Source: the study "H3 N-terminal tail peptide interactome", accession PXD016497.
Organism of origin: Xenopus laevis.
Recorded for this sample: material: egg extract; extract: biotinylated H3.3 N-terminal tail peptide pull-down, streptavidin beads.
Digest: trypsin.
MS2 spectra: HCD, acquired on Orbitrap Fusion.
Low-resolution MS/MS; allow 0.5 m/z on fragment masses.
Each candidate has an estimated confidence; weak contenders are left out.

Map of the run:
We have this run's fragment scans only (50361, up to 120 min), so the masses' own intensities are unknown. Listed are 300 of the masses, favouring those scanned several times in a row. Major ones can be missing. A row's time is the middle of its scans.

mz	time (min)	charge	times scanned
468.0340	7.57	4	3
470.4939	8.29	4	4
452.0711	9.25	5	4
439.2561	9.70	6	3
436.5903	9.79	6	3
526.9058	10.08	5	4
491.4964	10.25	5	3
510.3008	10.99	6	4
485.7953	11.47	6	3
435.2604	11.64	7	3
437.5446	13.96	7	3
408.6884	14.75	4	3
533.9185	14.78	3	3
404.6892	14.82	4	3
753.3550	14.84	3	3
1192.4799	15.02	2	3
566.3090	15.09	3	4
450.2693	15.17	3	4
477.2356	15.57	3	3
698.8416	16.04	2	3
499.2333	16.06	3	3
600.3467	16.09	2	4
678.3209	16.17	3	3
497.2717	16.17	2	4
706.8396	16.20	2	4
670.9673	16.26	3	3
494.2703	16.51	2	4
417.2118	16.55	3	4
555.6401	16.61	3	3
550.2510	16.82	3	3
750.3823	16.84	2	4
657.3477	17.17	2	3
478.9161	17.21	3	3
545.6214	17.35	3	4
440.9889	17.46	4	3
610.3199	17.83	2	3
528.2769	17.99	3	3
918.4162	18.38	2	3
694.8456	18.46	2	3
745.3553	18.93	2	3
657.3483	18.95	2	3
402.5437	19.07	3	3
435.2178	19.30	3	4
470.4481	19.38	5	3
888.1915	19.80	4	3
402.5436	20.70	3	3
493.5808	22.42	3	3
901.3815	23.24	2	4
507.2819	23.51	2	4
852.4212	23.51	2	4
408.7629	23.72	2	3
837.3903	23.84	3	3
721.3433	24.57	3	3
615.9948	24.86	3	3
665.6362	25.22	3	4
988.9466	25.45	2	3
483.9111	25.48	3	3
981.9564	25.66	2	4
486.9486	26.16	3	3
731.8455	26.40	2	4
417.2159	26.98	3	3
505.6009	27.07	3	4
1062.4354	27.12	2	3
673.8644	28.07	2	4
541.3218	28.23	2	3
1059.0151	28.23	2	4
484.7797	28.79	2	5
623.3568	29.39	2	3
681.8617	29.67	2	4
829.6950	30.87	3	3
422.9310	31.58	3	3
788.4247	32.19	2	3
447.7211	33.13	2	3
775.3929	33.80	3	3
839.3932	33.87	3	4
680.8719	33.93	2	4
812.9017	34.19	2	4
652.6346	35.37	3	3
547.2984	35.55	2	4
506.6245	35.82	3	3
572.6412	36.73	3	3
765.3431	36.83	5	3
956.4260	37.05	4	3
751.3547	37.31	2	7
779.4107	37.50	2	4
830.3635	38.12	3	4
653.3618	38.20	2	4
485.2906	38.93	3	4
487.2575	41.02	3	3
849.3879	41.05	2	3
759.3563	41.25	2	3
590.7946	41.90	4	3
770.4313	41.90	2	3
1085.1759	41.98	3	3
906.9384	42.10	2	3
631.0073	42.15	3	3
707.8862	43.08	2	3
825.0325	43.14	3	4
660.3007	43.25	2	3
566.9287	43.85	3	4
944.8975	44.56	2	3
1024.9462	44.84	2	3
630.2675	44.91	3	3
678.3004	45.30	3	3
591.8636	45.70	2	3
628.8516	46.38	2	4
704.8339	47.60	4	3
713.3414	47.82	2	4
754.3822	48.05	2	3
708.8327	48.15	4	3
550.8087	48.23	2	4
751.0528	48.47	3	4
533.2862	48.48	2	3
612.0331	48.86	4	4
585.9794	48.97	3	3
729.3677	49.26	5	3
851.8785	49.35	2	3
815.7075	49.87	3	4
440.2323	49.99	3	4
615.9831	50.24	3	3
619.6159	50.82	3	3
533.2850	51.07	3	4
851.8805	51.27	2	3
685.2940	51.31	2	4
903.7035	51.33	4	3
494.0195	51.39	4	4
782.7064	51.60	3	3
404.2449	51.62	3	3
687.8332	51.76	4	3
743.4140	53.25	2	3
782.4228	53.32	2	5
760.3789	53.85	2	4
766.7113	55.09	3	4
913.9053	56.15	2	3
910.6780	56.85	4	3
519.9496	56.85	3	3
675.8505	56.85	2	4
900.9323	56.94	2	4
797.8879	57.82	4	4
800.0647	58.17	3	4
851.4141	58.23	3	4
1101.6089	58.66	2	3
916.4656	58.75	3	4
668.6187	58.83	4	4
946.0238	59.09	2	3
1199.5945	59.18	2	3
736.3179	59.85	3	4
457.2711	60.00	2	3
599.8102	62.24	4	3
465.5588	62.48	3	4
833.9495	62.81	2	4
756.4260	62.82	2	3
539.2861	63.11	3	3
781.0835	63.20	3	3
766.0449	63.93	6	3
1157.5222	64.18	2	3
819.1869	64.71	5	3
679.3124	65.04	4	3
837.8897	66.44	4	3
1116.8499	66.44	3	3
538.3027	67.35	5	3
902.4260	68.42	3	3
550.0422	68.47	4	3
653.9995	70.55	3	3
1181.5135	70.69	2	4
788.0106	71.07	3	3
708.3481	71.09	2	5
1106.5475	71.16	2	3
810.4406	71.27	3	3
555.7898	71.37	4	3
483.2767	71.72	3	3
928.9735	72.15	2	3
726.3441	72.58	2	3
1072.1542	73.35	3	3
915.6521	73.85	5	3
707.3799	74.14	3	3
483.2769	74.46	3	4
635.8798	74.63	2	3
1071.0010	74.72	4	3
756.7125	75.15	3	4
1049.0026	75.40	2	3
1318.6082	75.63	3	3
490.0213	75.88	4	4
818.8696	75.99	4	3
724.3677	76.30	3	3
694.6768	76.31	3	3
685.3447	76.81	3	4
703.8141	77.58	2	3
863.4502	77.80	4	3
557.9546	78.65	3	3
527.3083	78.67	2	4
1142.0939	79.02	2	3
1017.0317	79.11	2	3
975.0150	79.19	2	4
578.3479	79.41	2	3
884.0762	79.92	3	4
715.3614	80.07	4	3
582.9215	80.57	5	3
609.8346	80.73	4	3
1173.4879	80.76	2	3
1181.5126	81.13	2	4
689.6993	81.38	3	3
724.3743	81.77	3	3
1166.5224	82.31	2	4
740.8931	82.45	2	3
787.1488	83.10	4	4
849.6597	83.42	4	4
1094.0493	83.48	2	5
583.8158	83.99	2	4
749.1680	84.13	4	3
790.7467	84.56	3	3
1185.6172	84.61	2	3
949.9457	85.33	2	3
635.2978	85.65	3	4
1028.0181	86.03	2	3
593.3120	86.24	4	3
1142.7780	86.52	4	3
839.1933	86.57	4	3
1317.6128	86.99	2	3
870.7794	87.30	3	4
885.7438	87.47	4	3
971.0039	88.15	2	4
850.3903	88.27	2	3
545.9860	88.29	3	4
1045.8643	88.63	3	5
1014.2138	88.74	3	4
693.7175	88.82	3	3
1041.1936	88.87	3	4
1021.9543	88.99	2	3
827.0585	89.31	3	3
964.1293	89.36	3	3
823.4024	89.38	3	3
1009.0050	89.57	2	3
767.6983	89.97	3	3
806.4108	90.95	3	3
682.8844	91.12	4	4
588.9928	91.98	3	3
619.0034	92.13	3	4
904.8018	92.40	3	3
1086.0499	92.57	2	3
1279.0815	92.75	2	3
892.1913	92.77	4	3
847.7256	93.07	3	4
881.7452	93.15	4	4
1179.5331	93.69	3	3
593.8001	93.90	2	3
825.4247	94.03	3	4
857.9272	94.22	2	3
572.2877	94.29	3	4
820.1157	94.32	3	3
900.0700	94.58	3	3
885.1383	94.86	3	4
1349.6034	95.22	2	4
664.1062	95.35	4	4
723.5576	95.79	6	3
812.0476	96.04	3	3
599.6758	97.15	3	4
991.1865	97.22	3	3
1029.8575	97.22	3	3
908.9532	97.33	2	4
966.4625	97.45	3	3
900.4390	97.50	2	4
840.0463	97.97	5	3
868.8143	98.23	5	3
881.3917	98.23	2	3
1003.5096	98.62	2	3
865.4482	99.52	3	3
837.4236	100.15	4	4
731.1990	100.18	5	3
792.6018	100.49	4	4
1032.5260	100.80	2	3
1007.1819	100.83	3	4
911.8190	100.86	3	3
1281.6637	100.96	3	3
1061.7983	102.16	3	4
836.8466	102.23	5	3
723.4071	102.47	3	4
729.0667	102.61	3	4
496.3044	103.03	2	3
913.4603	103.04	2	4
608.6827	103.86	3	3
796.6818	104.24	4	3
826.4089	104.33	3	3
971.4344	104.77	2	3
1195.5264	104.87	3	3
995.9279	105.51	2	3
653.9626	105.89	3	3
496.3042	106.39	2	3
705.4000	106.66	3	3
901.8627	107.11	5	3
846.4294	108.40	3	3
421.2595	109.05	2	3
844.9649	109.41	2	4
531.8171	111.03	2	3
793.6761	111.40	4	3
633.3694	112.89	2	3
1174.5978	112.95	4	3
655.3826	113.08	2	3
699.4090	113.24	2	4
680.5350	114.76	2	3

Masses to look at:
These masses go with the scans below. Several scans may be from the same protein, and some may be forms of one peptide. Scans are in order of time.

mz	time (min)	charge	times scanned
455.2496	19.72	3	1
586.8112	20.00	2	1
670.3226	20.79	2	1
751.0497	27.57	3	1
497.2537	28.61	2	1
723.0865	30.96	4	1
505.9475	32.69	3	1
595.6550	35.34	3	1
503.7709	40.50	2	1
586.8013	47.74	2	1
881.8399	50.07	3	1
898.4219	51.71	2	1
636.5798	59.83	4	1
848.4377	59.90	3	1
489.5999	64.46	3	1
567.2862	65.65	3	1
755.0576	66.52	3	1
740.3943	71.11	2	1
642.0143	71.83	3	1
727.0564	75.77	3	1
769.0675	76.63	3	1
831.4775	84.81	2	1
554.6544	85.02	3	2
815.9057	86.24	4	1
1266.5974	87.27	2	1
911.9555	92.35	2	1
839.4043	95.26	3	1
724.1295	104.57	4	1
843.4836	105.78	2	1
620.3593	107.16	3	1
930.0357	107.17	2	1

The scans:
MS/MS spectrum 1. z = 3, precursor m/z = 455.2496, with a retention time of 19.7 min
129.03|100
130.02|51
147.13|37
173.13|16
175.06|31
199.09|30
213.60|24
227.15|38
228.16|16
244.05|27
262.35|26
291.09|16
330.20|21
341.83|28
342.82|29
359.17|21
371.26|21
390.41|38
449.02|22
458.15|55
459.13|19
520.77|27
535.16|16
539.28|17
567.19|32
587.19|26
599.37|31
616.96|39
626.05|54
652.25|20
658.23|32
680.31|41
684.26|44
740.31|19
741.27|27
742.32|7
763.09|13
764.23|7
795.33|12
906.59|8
Annotation: 458.15 -> y4, 626.05 -> y11(2+), 684.26 -> y6, 680.31 -> b6, 175.06 -> y1, 342.82 -> y6(2+), 587.19 -> y5, 359.17 -> y3, 459.13 -> y4 isotope, 173.13 -> a2, 795.33 -> y7-H2O
First choice: LSRPPEPEVSPR (very high, 99%)

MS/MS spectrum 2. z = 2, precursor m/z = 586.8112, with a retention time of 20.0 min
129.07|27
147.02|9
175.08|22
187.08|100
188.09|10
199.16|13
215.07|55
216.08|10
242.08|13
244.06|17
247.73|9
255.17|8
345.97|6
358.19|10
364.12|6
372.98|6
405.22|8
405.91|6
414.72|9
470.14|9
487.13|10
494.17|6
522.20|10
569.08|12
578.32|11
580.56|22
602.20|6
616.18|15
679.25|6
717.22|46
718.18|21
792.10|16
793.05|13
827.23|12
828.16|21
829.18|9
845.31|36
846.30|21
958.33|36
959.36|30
Annotation: 187.08 -> a2, 215.07 -> b2, 717.22 -> y6, 958.33 -> y8, 845.31 -> y7, 129.07 -> y1-H2O, 846.30 -> y7 isotope, 718.18 -> y6 isotope, 244.06 -> y2, 616.18 -> y5, 827.23 -> y7-H2O, 358.19 -> y3, 487.13 -> y4, 147.02 -> y1, 470.14 -> y4-NH3
First choice: TLIQTEENPK (very high, 99%)

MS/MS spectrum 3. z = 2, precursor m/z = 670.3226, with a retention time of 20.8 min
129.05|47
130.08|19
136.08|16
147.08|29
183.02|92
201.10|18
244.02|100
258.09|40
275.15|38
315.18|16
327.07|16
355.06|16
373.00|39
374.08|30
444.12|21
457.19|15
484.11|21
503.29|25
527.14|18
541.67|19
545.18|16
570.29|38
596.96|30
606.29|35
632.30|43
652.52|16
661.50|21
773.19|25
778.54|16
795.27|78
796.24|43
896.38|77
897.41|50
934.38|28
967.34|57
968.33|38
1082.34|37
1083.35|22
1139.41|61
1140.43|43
Annotation: 183.02 -> b2-H2O, 795.27 -> y6, 896.38 -> y7, 1139.41 -> y10, 967.34 -> y8, 897.41 -> y7 isotope, 129.05 -> y1-H2O, 1140.43 -> y10 isotope, 632.30 -> y5, 796.24 -> y6 isotope, 258.09 -> b3, 373.00 -> b4, 275.15 -> y2, 968.33 -> y8 isotope, 570.29 -> y10(2+), 1082.34 -> y9, 606.29 -> y11(2+), 147.08 -> y1, 503.29 -> y4, 1083.35 -> y9 isotope, 444.12 -> b5, 661.50 -> precursor-H2O(2+), 484.11 -> y8(2+), 541.67 -> y9(2+), 527.14 -> b6-H2O, 201.10 -> b2, 136.08 -> immonium Y, 545.18 -> b6, 355.06 -> b4-H2O
First choice: [Acetyl]-SAGDATYEEVKK (very high, 99%)

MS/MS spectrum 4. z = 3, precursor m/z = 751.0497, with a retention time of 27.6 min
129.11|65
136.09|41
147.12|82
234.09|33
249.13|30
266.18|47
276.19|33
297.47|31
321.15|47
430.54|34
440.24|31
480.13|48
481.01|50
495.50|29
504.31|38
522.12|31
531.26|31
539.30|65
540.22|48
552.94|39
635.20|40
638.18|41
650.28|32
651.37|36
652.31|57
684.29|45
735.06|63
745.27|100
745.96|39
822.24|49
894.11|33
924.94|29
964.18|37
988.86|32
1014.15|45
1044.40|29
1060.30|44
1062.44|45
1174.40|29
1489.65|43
Annotation: 147.12 -> y1, 735.06 -> y7, 822.24 -> y8, 480.13 -> y9(2+), 1062.44 -> y20(2+), 1060.30 -> y10, 504.31 -> b9(2+), 964.18 -> y18(2+), 276.19 -> y2, 650.28 -> b6, 988.86 -> b19(2+), 1044.40 -> b20-NH3(2+) or b20-H2O(2+), 1174.40 -> b11-NH3
First choice: KPVSTHLPFALTHSSAGDEEK (very high, 99%)

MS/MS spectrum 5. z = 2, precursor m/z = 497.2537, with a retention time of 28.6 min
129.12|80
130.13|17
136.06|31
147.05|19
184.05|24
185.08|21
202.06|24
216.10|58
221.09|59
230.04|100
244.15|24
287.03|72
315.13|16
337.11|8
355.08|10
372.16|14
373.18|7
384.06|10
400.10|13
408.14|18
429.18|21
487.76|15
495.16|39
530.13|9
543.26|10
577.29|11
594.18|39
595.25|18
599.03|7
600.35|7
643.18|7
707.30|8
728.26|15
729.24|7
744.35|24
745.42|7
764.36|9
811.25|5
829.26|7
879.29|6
Annotation: 230.04 -> b2, 287.03 -> b3, 495.16 -> y4, 594.18 -> y5, 202.06 -> a2, 408.14 -> y3, 595.25 -> y5 isotope, 372.16 -> a4, 400.10 -> b4, 577.29 -> y5-NH3, 764.36 -> y7, 707.30 -> y6, 879.29 -> y8, 811.25 -> b8-NH3
First choice: NDGIVSKNF (very high, 99%)

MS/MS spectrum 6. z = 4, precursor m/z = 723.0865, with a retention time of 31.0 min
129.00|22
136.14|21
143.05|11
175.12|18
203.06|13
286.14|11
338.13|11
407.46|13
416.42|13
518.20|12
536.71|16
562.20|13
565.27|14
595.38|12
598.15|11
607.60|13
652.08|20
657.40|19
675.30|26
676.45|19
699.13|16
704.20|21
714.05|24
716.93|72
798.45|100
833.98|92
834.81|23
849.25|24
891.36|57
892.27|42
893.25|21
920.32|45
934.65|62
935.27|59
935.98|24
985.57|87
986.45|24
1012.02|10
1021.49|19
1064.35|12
Annotation: 798.45 -> y12(2+), 833.98 -> y13(2+), 985.57 -> y16(2+), 716.93 -> y11(2+), 934.65 -> y15(2+), 891.36 -> y14(2+), 920.32 -> b8, 675.30 -> b5, 849.25 -> b7, 136.14 -> immonium Y, 1021.49 -> b9, 657.40 -> b5-H2O or y16(3+), 175.12 -> y1, 562.20 -> b4, 595.38 -> y9(2+), 1064.35 -> y18(2+), 518.20 -> y4, 338.13 -> b5(2+), 286.14 -> y2-NH3, 1012.02 -> y17-H2O(2+)
First choice: YREILSSATSDAYENQEEREQSQR (very high, 99%)

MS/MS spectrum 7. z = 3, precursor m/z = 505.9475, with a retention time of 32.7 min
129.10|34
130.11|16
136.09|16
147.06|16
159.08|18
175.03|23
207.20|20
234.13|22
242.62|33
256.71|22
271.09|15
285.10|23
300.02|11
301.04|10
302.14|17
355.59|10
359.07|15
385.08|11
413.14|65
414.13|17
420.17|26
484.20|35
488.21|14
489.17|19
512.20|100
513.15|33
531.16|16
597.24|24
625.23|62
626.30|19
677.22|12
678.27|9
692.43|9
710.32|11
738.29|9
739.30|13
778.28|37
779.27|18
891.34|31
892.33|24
Annotation: 512.20 -> b4, 413.14 -> b3, 625.23 -> b5, 778.28 -> y6, 129.10 -> a1 or y1-H2O, 513.15 -> b4 isotope, 891.34 -> y7, 420.17 -> y3, 285.10 -> b2, 256.71 -> b4(2+), 234.13 -> y2, 207.20 -> b3(2+), 626.30 -> b5 isotope, 779.27 -> y6 isotope, 159.08 -> immonium W, 414.13 -> b3 isotope, 147.06 -> y1, 531.16 -> y4-NH3, 677.22 -> y5, 385.08 -> a3, 738.29 -> b6
First choice: RQQVILTEQWSK (very high, 99%)

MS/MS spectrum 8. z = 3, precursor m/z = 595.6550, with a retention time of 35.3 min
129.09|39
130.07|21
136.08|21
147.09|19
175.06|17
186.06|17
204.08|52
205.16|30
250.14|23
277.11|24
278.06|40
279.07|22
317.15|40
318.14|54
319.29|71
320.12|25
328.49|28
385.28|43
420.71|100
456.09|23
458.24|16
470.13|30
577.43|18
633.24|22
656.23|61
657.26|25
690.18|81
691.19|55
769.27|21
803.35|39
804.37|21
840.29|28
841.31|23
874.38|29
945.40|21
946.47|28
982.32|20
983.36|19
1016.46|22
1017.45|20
Annotation: 420.71 -> b9(2+), 690.18 -> y6, 656.23 -> b7, 385.28 -> b8(2+), 317.15 -> y5(2+), 803.35 -> y7, 129.09 -> a1, 470.13 -> y4, 874.38 -> y8, 328.49 -> b7(2+), 840.29 -> b9, 657.26 -> b7 isotope, 456.09 -> b10(2+) or a5, 633.24 -> y5, 1016.46 -> y10, 945.40 -> y9, 804.37 -> y7 isotope, 769.27 -> b8, 136.08 -> immonium Y, 982.32 -> b11, 175.06 -> y1, 186.06 -> a2, 458.24 -> y14(3+)
First choice: RGAQATAIAAALGYSHAR (very high, 99%)

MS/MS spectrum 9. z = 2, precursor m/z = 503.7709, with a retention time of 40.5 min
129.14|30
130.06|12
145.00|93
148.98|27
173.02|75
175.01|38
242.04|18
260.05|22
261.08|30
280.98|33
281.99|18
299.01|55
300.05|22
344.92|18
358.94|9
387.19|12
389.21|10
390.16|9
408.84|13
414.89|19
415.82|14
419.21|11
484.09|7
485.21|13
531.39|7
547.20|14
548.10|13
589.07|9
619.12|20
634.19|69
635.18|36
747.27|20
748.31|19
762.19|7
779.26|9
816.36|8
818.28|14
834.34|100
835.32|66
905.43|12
Annotation: 834.34 -> y7, 145.00 -> a2, 173.02 -> b2, 634.19 -> y5, 835.32 -> y7 isotope, 175.01 -> y1, 635.18 -> y5 isotope, 260.05 -> b3, 747.27 -> y6, 242.04 -> b3-H2O, 547.20 -> y4, 905.43 -> y8, 419.21 -> y3, 816.36 -> y7-H2O
First choice: TASLSQMLR (very high, 99%)

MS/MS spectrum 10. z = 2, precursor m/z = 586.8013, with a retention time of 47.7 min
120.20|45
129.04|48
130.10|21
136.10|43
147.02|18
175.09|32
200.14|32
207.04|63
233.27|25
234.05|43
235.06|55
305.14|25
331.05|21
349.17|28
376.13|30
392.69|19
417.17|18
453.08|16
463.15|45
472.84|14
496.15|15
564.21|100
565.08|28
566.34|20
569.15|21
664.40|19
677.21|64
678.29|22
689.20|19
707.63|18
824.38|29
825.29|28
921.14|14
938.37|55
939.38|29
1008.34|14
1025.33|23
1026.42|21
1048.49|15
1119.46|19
Annotation: 564.21 -> y6, 677.21 -> y7, 207.04 -> a2, 938.37 -> y9, 235.06 -> b2, 129.04 -> y1-H2O, 463.15 -> y5, 234.05 -> y2, 376.13 -> y4, 939.38 -> b9, 824.38 -> y8, 565.08 -> y6 isotope, 349.17 -> b3, 305.14 -> y3, 1025.33 -> y10, 678.29 -> y7 isotope, 331.05 -> b3-H2O, 1026.42 -> b10, 147.02 -> y1, 496.15 -> b4, 1008.34 -> b10-H2O or y10-NH3
First choice: FSNFLTSAASK (very high, 99%)

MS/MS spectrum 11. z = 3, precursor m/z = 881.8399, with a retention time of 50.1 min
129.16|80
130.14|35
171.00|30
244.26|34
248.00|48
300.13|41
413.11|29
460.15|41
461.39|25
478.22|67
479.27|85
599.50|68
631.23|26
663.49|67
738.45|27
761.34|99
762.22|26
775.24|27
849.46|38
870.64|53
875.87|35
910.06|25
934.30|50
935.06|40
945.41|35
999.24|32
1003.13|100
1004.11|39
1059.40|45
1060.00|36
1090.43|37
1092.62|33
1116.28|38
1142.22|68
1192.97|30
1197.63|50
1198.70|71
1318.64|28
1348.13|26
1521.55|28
Annotation: 1003.13 -> y18(2+), 1198.70 -> b22(2+), 599.50 -> y11(2+), 1142.22 -> b21(2+), 663.49 -> y12(2+), 934.30 -> y17(2+), 1197.63 -> y11, 248.00 -> y2, 1059.40 -> y19(2+), 460.15 -> y4, 300.13 -> b3, 1116.28 -> y20(2+), 1090.43 -> b10, 875.87 -> precursor-H2O(3+), 1092.62 -> b20(2+), 171.00 -> b2, 413.11 -> b4, 1318.64 -> b12, 738.45 -> y20-H2O(3+)
First choice: VAELILHGQEVEKPVKDQAVVLTK (very high, 99%)

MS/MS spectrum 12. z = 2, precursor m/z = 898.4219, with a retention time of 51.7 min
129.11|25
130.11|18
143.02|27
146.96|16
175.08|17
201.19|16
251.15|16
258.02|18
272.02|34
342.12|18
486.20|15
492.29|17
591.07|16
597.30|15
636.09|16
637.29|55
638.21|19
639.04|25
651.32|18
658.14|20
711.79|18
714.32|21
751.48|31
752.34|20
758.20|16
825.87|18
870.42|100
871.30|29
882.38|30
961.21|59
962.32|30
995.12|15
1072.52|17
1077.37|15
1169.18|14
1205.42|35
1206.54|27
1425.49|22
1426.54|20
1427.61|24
Annotation: 961.21 -> y8, 637.29 -> y5, 1205.42 -> y10, 272.02 -> b3, 751.48 -> y6, 962.32 -> y8 isotope, 1206.54 -> y10 isotope, 143.02 -> b2, 129.11 -> y1-H2O, 1425.49 -> y12, 1426.54 -> y12 isotope, 752.34 -> y6 isotope, 638.21 -> y5 isotope, 258.02 -> y2-H2O, 146.96 -> y1, 591.07 -> b6
First choice: AAEVGYEDPINPTYEK (very high, 99%)

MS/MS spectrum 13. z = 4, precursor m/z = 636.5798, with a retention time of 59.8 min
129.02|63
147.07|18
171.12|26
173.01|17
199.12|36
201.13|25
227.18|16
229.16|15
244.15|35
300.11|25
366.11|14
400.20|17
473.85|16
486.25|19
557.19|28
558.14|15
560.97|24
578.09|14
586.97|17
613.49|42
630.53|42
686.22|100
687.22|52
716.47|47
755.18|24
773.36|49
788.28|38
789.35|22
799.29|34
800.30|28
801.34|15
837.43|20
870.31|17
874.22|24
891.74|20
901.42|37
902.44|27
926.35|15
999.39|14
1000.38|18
Annotation: 686.22 -> b6, 129.02 -> a1 or y1-H2O, 687.22 -> b6 isotope, 773.36 -> y14(2+), 716.47 -> y13(2+), 788.28 -> y7, 901.42 -> y8, 244.15 -> y2, 799.29 -> b7, 557.19 -> b5, 902.44 -> y8 isotope, 789.35 -> y7 isotope, 837.43 -> y15(2+), 486.25 -> b4, 147.07 -> y1, 870.31 -> b8, 400.20 -> y3, 229.16 -> y4(2+), 999.39 -> b9
First choice: REEAAELAELDTSNIIETTGRPK (very high, 99%)

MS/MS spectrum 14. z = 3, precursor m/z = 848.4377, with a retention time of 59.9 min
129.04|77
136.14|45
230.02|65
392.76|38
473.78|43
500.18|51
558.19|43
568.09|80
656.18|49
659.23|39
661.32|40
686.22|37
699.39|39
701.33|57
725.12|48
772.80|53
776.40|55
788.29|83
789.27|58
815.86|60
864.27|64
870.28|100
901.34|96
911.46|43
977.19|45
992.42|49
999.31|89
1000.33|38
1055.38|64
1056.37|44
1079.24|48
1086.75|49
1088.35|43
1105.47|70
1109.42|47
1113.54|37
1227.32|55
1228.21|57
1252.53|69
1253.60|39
Same neutral mass as scan 13, at another charge and at about the same time. Recurring here: that scan's b6, b8, b9, y7 and y8.
Annotation: 870.28 -> b8, 901.34 -> y8, 999.31 -> b9, 788.29 -> y7, 129.04 -> a1 or y1-H2O, 772.80 -> y14(2+), 500.18 -> b9(2+), 558.19 -> y5, 659.23 -> y6, 1000.33 -> b9 isotope, 686.22 -> b6
First choice: REEAAELAELDTSNIIETTGRPK (high, 90%)

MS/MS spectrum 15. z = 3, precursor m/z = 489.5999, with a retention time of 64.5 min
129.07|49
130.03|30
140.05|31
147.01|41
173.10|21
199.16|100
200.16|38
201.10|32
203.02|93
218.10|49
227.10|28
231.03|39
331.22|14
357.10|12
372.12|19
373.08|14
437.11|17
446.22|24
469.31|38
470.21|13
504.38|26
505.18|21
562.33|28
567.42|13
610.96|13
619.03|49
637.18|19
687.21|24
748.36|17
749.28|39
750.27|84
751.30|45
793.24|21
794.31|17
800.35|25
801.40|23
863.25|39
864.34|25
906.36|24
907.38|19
Annotation: 203.02 -> a2, 619.03 -> y11(2+), 129.07 -> y1-H2O, 218.10 -> y2, 147.01 -> y1, 231.03 -> b2, 469.31 -> y8(2+), 562.33 -> y10(2+), 800.35 -> y7, 446.22 -> b8-H2O(2+), 687.21 -> y6, 331.22 -> y3
First choice: TELDAHLENLLAK (very high, 99%)

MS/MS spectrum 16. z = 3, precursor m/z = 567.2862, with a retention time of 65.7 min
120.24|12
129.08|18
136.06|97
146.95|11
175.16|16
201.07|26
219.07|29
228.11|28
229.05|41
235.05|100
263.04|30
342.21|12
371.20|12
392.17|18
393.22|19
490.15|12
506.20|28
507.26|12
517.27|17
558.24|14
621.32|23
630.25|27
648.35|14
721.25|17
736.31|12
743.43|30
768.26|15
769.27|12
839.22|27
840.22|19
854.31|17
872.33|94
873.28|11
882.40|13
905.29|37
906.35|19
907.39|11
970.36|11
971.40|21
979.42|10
Annotation: 136.06 -> immonium Y, 229.05 -> y2-NH3, 506.20 -> y4, 228.11 -> b2, 621.32 -> y5, 393.22 -> y3, 721.25 -> b6, 175.16 -> y1, 768.26 -> y6, 558.24 -> b5, 882.40 -> y7, 490.15 -> y8(2+), 507.26 -> y4 isotope, 342.21 -> b3, 120.24 -> immonium F, 979.42 -> y8
First choice: KVNESYPNFDLFAR (very high, 99%)

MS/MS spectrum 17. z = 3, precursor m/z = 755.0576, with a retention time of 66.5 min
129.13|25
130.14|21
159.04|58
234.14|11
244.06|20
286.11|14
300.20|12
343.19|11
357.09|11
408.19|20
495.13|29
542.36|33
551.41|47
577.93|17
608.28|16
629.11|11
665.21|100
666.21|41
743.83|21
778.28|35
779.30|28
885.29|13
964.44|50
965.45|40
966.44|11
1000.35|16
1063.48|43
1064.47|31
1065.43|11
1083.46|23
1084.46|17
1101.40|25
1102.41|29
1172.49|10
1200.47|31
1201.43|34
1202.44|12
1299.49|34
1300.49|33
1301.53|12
Annotation: none made
First choice: no confident match

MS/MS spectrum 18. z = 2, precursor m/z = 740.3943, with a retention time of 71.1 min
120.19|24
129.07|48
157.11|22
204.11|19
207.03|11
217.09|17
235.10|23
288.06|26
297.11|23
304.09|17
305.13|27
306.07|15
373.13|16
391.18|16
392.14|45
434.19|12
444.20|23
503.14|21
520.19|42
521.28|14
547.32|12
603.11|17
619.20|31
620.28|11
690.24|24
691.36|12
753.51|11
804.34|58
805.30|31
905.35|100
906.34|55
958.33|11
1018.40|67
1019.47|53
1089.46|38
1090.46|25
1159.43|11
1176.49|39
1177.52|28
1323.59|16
Annotation: 905.35 -> y9, 1018.40 -> y10, 804.34 -> y8, 906.34 -> y9 isotope, 1019.47 -> y10 isotope, 129.07 -> a2, 392.14 -> y4, 520.19 -> y5, 1176.49 -> y12, 1089.46 -> y11, 805.30 -> y8 isotope, 619.20 -> y6, 1177.52 -> y12 isotope, 305.13 -> y3, 288.06 -> y3-NH3, 1090.46 -> y11 isotope, 690.24 -> y7, 120.19 -> immonium F, 444.20 -> b5-H2O or y9-H2O(2+), 157.11 -> b2, 503.14 -> y5-NH3, 204.11 -> y2, 304.09 -> b3, 391.18 -> b4, 373.13 -> b4-H2O, 1323.59 -> y13, 521.28 -> y5 isotope, 691.36 -> y7 isotope, 434.19 -> a5, 547.32 -> a6, 1159.43 -> y12-NH3, 620.28 -> y6 isotope
First choice: GVFSALTNAVQSTGK (very high, 99%)

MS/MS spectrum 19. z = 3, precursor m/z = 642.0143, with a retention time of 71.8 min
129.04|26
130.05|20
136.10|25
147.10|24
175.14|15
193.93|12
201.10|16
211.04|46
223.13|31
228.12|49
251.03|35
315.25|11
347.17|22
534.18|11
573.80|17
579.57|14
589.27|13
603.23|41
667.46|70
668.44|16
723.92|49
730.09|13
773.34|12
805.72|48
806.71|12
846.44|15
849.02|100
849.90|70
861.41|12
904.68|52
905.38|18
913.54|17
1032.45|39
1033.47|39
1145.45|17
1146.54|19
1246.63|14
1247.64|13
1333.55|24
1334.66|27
Annotation: 849.02 -> y15(2+), 667.46 -> y12(2+), 723.92 -> y13(2+), 228.12 -> b2, 805.72 -> y14(2+), 211.04 -> b2-NH3, 1032.45 -> y9, 129.04 -> y1-H2O, 136.10 -> immonium Y, 147.10 -> y1, 1333.55 -> y12, 347.17 -> y3, 1145.45 -> y10, 573.80 -> y10(2+), 846.44 -> y7, 1246.63 -> y11, 1247.64 -> y11 isotope, 589.27 -> y5, 315.25 -> b3
First choice: VQSYLSTLGEKELESLK (very high, 99%)

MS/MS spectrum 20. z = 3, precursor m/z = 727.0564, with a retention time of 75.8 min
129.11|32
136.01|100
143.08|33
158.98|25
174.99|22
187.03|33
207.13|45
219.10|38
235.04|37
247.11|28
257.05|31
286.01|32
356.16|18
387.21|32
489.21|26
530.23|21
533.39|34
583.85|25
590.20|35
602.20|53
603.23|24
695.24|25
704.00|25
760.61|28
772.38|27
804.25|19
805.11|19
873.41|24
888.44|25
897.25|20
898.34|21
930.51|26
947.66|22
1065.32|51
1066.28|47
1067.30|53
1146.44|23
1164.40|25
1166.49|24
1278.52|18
Annotation: 136.01 -> immonium Y, 602.20 -> y5, 207.13 -> a2, 235.04 -> b2, 590.20 -> b10(2+), 387.21 -> b7(2+) or y7(2+), 760.61 -> y13(2+), 772.38 -> y7, 489.21 -> y4, 704.00 -> y12(2+), 1164.40 -> y10, 873.41 -> y15(2+) or a8, 603.23 -> y5 isotope, 1146.44 -> y10-H2O, 174.99 -> y1, 530.23 -> b5-NH3, 1278.52 -> y11, 356.16 -> y3-H2O
First choice: AYAQILLQNYNDAVLDAKR (very high, 99%)

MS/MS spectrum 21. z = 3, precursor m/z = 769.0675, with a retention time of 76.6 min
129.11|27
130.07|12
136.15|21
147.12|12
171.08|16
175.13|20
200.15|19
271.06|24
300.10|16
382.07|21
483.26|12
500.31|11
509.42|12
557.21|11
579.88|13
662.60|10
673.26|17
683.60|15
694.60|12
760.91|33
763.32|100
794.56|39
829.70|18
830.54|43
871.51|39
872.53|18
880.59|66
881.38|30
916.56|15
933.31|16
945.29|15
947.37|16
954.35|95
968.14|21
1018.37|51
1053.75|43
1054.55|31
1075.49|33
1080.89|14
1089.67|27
Annotation: 763.32 -> precursor-H2O(3+), 954.35 -> y17(2+), 880.59 -> y16(2+), 1018.37 -> y9, 1053.75 -> y19(2+), 871.51 -> y16-H2O(2+) or y8-H2O, 794.56 -> y14(2+), 271.06 -> b3, 382.07 -> b4-NH3, 175.13 -> y1, 200.15 -> b2 or b4(2+), 829.70 -> y15(2+), 673.26 -> y6
First choice: QAAQFTASVQRVESELSGQIR (very high, 99%)

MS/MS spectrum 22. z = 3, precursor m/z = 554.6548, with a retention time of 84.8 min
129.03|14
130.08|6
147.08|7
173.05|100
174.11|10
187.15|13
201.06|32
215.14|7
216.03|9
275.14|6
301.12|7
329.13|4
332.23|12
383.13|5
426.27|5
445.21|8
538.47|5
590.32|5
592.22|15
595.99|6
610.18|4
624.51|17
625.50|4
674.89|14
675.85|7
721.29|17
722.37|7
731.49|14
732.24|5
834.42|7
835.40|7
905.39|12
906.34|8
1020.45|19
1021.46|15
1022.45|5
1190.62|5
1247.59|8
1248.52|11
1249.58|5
Annotation: 173.05 -> a2, 201.06 -> b2, 1020.45 -> y9, 721.29 -> y6, 624.51 -> y12(2+), 592.22 -> y5, 1021.46 -> y9 isotope, 674.89 -> y13(2+), 129.03 -> y1-H2O, 731.49 -> y14(2+), 332.23 -> y3, 905.39 -> y8, 445.21 -> y4, 906.34 -> y8 isotope, 1247.59 -> y12, 834.42 -> y7, 147.08 -> y1, 275.14 -> y2, 595.99 -> y11(2+), 1190.62 -> y11
First choice: TVLTGGLDALEFIGKK (very high, 99%)

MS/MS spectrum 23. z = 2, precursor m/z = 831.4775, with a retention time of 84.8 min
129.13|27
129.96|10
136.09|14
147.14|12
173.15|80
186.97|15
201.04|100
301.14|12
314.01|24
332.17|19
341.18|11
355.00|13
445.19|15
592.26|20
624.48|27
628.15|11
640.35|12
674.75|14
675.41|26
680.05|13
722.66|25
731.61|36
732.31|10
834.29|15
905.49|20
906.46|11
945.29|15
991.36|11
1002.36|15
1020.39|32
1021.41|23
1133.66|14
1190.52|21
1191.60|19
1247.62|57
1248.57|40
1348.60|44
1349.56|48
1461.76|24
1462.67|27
Same neutral mass as scan 22, at another charge and at about the same time. Recurring here: that scan's y7, y8, y9, y11, y12, y12(2+), y13(2+) and y14(2+).
Annotation: 201.04 -> b2, 173.15 -> a2, 1247.62 -> y12, 1348.60 -> y13, 1248.57 -> y12 isotope, 731.61 -> y14(2+), 1020.39 -> y9, 624.48 -> y12(2+), 1462.67 -> y14 isotope, 1461.76 -> y14, 314.01 -> b3, 1021.41 -> y9 isotope, 1190.52 -> y11, 592.26 -> y5, 905.49 -> y8, 1191.60 -> y11 isotope, 332.17 -> y3, 834.29 -> y7, 445.19 -> y4, 1002.36 -> y9-H2O, 1133.66 -> y10, 674.75 -> y13(2+), 147.14 -> y1, 906.46 -> y8 isotope
First choice: TVLTGGLDALEFIGKK (very high, 99%)

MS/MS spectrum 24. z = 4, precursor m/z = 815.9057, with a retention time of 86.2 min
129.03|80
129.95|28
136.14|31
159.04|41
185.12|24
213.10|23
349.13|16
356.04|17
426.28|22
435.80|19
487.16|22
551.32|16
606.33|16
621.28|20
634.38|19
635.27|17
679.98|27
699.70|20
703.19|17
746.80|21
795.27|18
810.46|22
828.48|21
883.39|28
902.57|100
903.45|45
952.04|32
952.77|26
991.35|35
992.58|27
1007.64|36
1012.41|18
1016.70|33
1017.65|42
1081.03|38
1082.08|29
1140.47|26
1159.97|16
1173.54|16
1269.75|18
Annotation: 902.57 -> y16(2+), 129.03 -> y1-H2O, 159.04 -> immonium W, 1081.03 -> y19(2+), 1007.64 -> y18-H2O(2+), 1016.70 -> y18(2+), 952.04 -> y17(2+), 136.14 -> immonium Y, 679.98 -> b12(2+), 1140.47 -> y10, 185.12 -> a2, 213.10 -> b2, 810.46 -> b8-NH3, 699.70 -> y12(2+) or b6, 634.38 -> y6, 349.13 -> y3
First choice: VLKPNFGASWEEVGDAYEKEETFALTTTK (high, 90%)

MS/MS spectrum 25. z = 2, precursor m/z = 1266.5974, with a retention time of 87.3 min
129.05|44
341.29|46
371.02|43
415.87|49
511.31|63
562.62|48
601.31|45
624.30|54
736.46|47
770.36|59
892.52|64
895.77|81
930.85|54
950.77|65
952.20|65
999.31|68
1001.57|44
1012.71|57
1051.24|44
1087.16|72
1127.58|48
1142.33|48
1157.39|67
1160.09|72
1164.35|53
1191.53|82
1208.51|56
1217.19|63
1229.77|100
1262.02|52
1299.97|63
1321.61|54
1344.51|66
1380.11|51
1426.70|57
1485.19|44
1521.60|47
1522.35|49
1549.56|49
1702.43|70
Annotation: 999.31 -> y9, 511.31 -> b5-H2O, 770.36 -> b7, 1012.71 -> b9, 624.30 -> b6-H2O, 129.05 -> y1-H2O
First choice: LNVSDLQLETGTFDGTM[Oxidation]AYAQNK (low, 60%)

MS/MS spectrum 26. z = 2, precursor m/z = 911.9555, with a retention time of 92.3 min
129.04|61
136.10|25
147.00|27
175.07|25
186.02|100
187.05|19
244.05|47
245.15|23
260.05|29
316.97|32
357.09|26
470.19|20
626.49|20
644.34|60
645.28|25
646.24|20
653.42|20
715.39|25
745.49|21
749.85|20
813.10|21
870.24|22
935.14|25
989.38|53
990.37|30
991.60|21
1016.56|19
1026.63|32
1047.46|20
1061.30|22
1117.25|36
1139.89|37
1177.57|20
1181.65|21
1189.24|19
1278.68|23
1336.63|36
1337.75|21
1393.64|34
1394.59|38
Annotation: 186.02 -> b2, 129.04 -> y1-H2O, 644.34 -> y5, 989.38 -> y8, 1393.64 -> y12, 316.97 -> b3, 990.37 -> y8 isotope, 260.05 -> y2, 147.00 -> y1, 645.28 -> y5 isotope, 715.39 -> b7-H2O, 1278.68 -> y11, 1177.57 -> y10
First choice: GQMLDTSTPTFPTWIK (very high, 99%)

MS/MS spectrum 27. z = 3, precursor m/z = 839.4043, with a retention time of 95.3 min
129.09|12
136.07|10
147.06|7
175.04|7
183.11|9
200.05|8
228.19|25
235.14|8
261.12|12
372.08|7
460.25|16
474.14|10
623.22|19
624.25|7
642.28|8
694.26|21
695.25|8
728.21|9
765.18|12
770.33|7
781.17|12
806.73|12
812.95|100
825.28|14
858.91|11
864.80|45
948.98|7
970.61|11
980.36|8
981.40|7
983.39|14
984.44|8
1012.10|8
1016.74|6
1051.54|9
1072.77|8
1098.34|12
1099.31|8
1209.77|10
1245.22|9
Annotation: 864.80 -> y16-H2O(2+), 228.19 -> b2, 694.26 -> y6, 623.22 -> y5, 460.25 -> y4, 983.39 -> y9, 825.28 -> y7, 129.09 -> y1-H2O, 261.12 -> y2, 1098.34 -> y10, 136.07 -> immonium Y, 695.25 -> y6 isotope, 1099.31 -> y10 isotope, 200.05 -> a2, 642.28 -> b6, 372.08 -> y3-NH3, 770.33 -> b7, 147.06 -> y1
First choice: LNVSDLQLETGTFDGTMAYAQNK (very high, 99%)

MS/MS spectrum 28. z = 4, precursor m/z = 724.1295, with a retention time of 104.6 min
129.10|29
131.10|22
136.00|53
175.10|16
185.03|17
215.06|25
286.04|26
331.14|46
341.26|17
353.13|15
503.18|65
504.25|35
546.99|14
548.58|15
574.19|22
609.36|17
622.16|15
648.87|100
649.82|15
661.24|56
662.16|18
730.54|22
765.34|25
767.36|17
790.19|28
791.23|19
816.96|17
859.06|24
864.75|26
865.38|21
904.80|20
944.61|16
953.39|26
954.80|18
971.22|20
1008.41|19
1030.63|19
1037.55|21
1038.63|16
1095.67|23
Annotation: 503.18 -> y5, 661.24 -> y7, 136.00 -> immonium Y, 331.14 -> y3, 790.19 -> y8, 286.04 -> b3, 953.39 -> y9, 215.06 -> b2, 574.19 -> y6, 971.22 -> b19(2+), 662.16 -> y7 isotope, 175.10 -> y1
First choice: VDALSTLGFPDKDKVVAALYESAGDVGR (high, 90%)

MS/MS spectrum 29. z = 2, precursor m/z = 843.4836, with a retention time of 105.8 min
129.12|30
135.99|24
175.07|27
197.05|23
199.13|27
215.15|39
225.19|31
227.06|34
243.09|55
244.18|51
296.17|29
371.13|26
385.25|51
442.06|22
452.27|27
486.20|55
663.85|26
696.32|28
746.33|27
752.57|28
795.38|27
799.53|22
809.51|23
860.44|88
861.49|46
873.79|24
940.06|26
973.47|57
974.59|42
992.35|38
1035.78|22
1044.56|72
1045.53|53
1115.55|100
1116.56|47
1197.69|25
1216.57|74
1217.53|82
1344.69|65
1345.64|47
Annotation: 1115.55 -> y10, 860.44 -> y7, 1216.57 -> y11, 1044.56 -> y9, 1344.69 -> y12, 973.47 -> y8, 486.20 -> y4, 243.09 -> b2, 1045.53 -> y9 isotope, 385.25 -> y3, 1116.56 -> y10 isotope, 1345.64 -> y12 isotope, 861.49 -> y7 isotope, 974.59 -> y8 isotope, 215.15 -> a2, 696.32 -> b7-NH3, 746.33 -> y6, 452.27 -> b4-H2O, 175.07 -> y1, 663.85 -> y12-H2O(2+), 809.51 -> b8-NH3, 442.06 -> a4
First choice: ELVQTAAINFLTPLR (very high, 99%)

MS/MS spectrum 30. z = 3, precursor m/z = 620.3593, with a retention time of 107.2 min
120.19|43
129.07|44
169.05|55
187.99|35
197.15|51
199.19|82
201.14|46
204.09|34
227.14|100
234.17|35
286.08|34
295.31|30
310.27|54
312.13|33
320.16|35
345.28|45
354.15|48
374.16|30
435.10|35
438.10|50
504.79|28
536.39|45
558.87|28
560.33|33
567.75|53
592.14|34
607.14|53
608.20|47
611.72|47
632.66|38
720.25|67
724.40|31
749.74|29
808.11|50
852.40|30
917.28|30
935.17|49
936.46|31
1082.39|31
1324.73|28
Annotation: 227.14 -> b2, 199.19 -> a2, 720.25 -> y7, 607.14 -> y6, 935.17 -> y9, 536.39 -> b5, 129.07 -> y1-H2O, 120.19 -> immonium F, 234.17 -> y2, 312.13 -> a3, 1082.39 -> y10, 295.31 -> y6-H2O(2+)
First choice: LLLPVLQFSQIQASSSK (high, 90%)

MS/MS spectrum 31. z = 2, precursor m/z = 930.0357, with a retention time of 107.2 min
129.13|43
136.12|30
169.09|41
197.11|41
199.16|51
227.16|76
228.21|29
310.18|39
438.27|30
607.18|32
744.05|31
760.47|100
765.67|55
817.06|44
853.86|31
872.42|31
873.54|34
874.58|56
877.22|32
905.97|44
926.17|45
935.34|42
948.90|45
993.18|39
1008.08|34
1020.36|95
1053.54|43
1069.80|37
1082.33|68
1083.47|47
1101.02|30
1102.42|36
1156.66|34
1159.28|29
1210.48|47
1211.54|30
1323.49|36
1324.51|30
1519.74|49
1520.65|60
The same neutral mass as scan 30, in a different charge state and at about the same time. Shared peaks include scan 30's b2, y6, y9 and y10.
Annotation: 760.47 -> y14(2+) or b7-NH3, 227.16 -> b2, 1082.33 -> y10, 199.16 -> a2, 1519.74 -> y14, 1083.47 -> y10 isotope, 1210.48 -> y11, 817.06 -> y15(2+), 129.13 -> y1-H2O, 935.34 -> y9, 1323.49 -> y12, 873.54 -> y16(2+), 607.18 -> y6, 1324.51 -> y12 isotope, 1211.54 -> y11 isotope
First choice: LLLPVLQFSQIQASSSK (very high, 99%)

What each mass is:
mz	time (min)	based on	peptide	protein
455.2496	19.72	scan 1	LSRPPEPEVSPR	wrn
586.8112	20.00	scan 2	TLIQTEENPK	wrn
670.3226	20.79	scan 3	[Acetyl]-SAGDATYEEVKK	Rhodanese domain-containing protein (A0A974C534)
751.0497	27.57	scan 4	KPVSTHLPFALTHSSAGDEEK	Dehydrogenase/reductase (SDR family) member 12 (A0A974DQB8)
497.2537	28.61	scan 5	NDGIVSKNF	rps21
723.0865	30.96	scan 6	YREILSSATSDAYENQEEREQSQR	Bag6-a
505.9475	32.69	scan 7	RQQVILTEQWSK	Dehydrogenase/reductase (SDR family) member 12 (A0A974DQB8)
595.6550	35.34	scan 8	RGAQATAIAAALGYSHAR	Rhodanese domain-containing protein (A0A974C534)
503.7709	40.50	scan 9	TASLSQMLR	fam114a1.L
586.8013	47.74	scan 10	FSNFLTSAASK	fam114a1.L
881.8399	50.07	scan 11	VAELILHGQEVEKPVKDQAVVLTK	fam114a1.L
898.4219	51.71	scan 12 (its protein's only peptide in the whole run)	AAEVGYEDPINPTYEK	Proline dehydrogenase (A0A974E0X7) (rests on one peptide)
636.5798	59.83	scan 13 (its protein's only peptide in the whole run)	REEAAELAELDTSNIIETTGRPK	hirip3.S (rests on one peptide)
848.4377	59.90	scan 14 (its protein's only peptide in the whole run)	REEAAELAELDTSNIIETTGRPK	hirip3.S (rests on one peptide)
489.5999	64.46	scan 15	TELDAHLENLLAK	sh3glb1.S
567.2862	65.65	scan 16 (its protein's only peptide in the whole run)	KVNESYPNFDLFAR	dek.L (rests on one peptide)
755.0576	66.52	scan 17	not assigned	-
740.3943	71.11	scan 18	GVFSALTNAVQSTGK	fam114a1.L
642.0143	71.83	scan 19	VQSYLSTLGEKELESLK	fam114a1.L
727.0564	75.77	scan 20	AYAQILLQNYNDAVLDAKR	sugt1.L
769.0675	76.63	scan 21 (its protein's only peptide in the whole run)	QAAQFTASVQRVESELSGQIR	med11 (rests on one peptide)
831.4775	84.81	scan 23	TVLTGGLDALEFIGKK	fam114a1.L
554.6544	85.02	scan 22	TVLTGGLDALEFIGKK	fam114a1.L
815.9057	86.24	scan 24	VLKPNFGASWEEVGDAYEKEETFALTTTK	copg2
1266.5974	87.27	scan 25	LNVSDLQLETGTFDGTM[Oxidation]AYAQNK (uncertain)	Dehydrogenase/reductase (SDR family) member 12 (A0A974DQB8), if the peptide is right
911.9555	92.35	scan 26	GQMLDTSTPTFPTWIK	sugt1.L
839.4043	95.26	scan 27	LNVSDLQLETGTFDGTMAYAQNK	Dehydrogenase/reductase (SDR family) member 12 (A0A974DQB8)
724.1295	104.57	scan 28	VDALSTLGFPDKDKVVAALYESAGDVGR	RBR-type E3 ubiquitin transferase (A0A974DVV2)
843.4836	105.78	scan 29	ELVQTAAINFLTPLR	a variant or close relative of sh3glb1.S
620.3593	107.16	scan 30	LLLPVLQFSQIQASSSK	fam114a1.L
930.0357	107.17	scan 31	LLLPVLQFSQIQASSSK	fam114a1.L

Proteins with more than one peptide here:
- Scans 1 and 2: 2 peptides of Bifunctional 3'-5' exonuclease/ATP-dependent helicase WRN (wrn, O93530). These scans cover residues 1085-1096 and 1322-1331 of its 1436 residues.
- Scans 3 and 8: 2 peptides of Rhodanese domain-containing protein (XELAEV_18043037mg, A0A974C534). These scans cover residues 29-40 and 110-127 of its 142 residues.
- Scans 4, 7 and 27: 3 peptides of Dehydrogenase/reductase (SDR family) member 12 (XELAEV_18013669mg, A0A974DQB8). These scans cover residues 183-217 and 284-304 of its 323 residues. Scan 25 may belong here too.
- Scans 9, 10, 11, 18, 19, 22, 23, 30 and 31: 7 peptides of protein NOXP20 isoform X1 (fam114a1.L, A0A1L8HTP8). These scans cover residues 174-204, 226-234, 283-299, 428-451, 467-477 and 507-523 of its 524 residues.
- Scans 15 and 29: 2 peptides of Endophilin-B1 (sh3glb1.S, A0A8J1N0I5) or of its close relatives.
- Scans 20 and 26: 2 peptides of MGC79143 protein (sugt1.L, Q6IP01). These scans cover residues 47-65 and 100-115 of its 331 residues.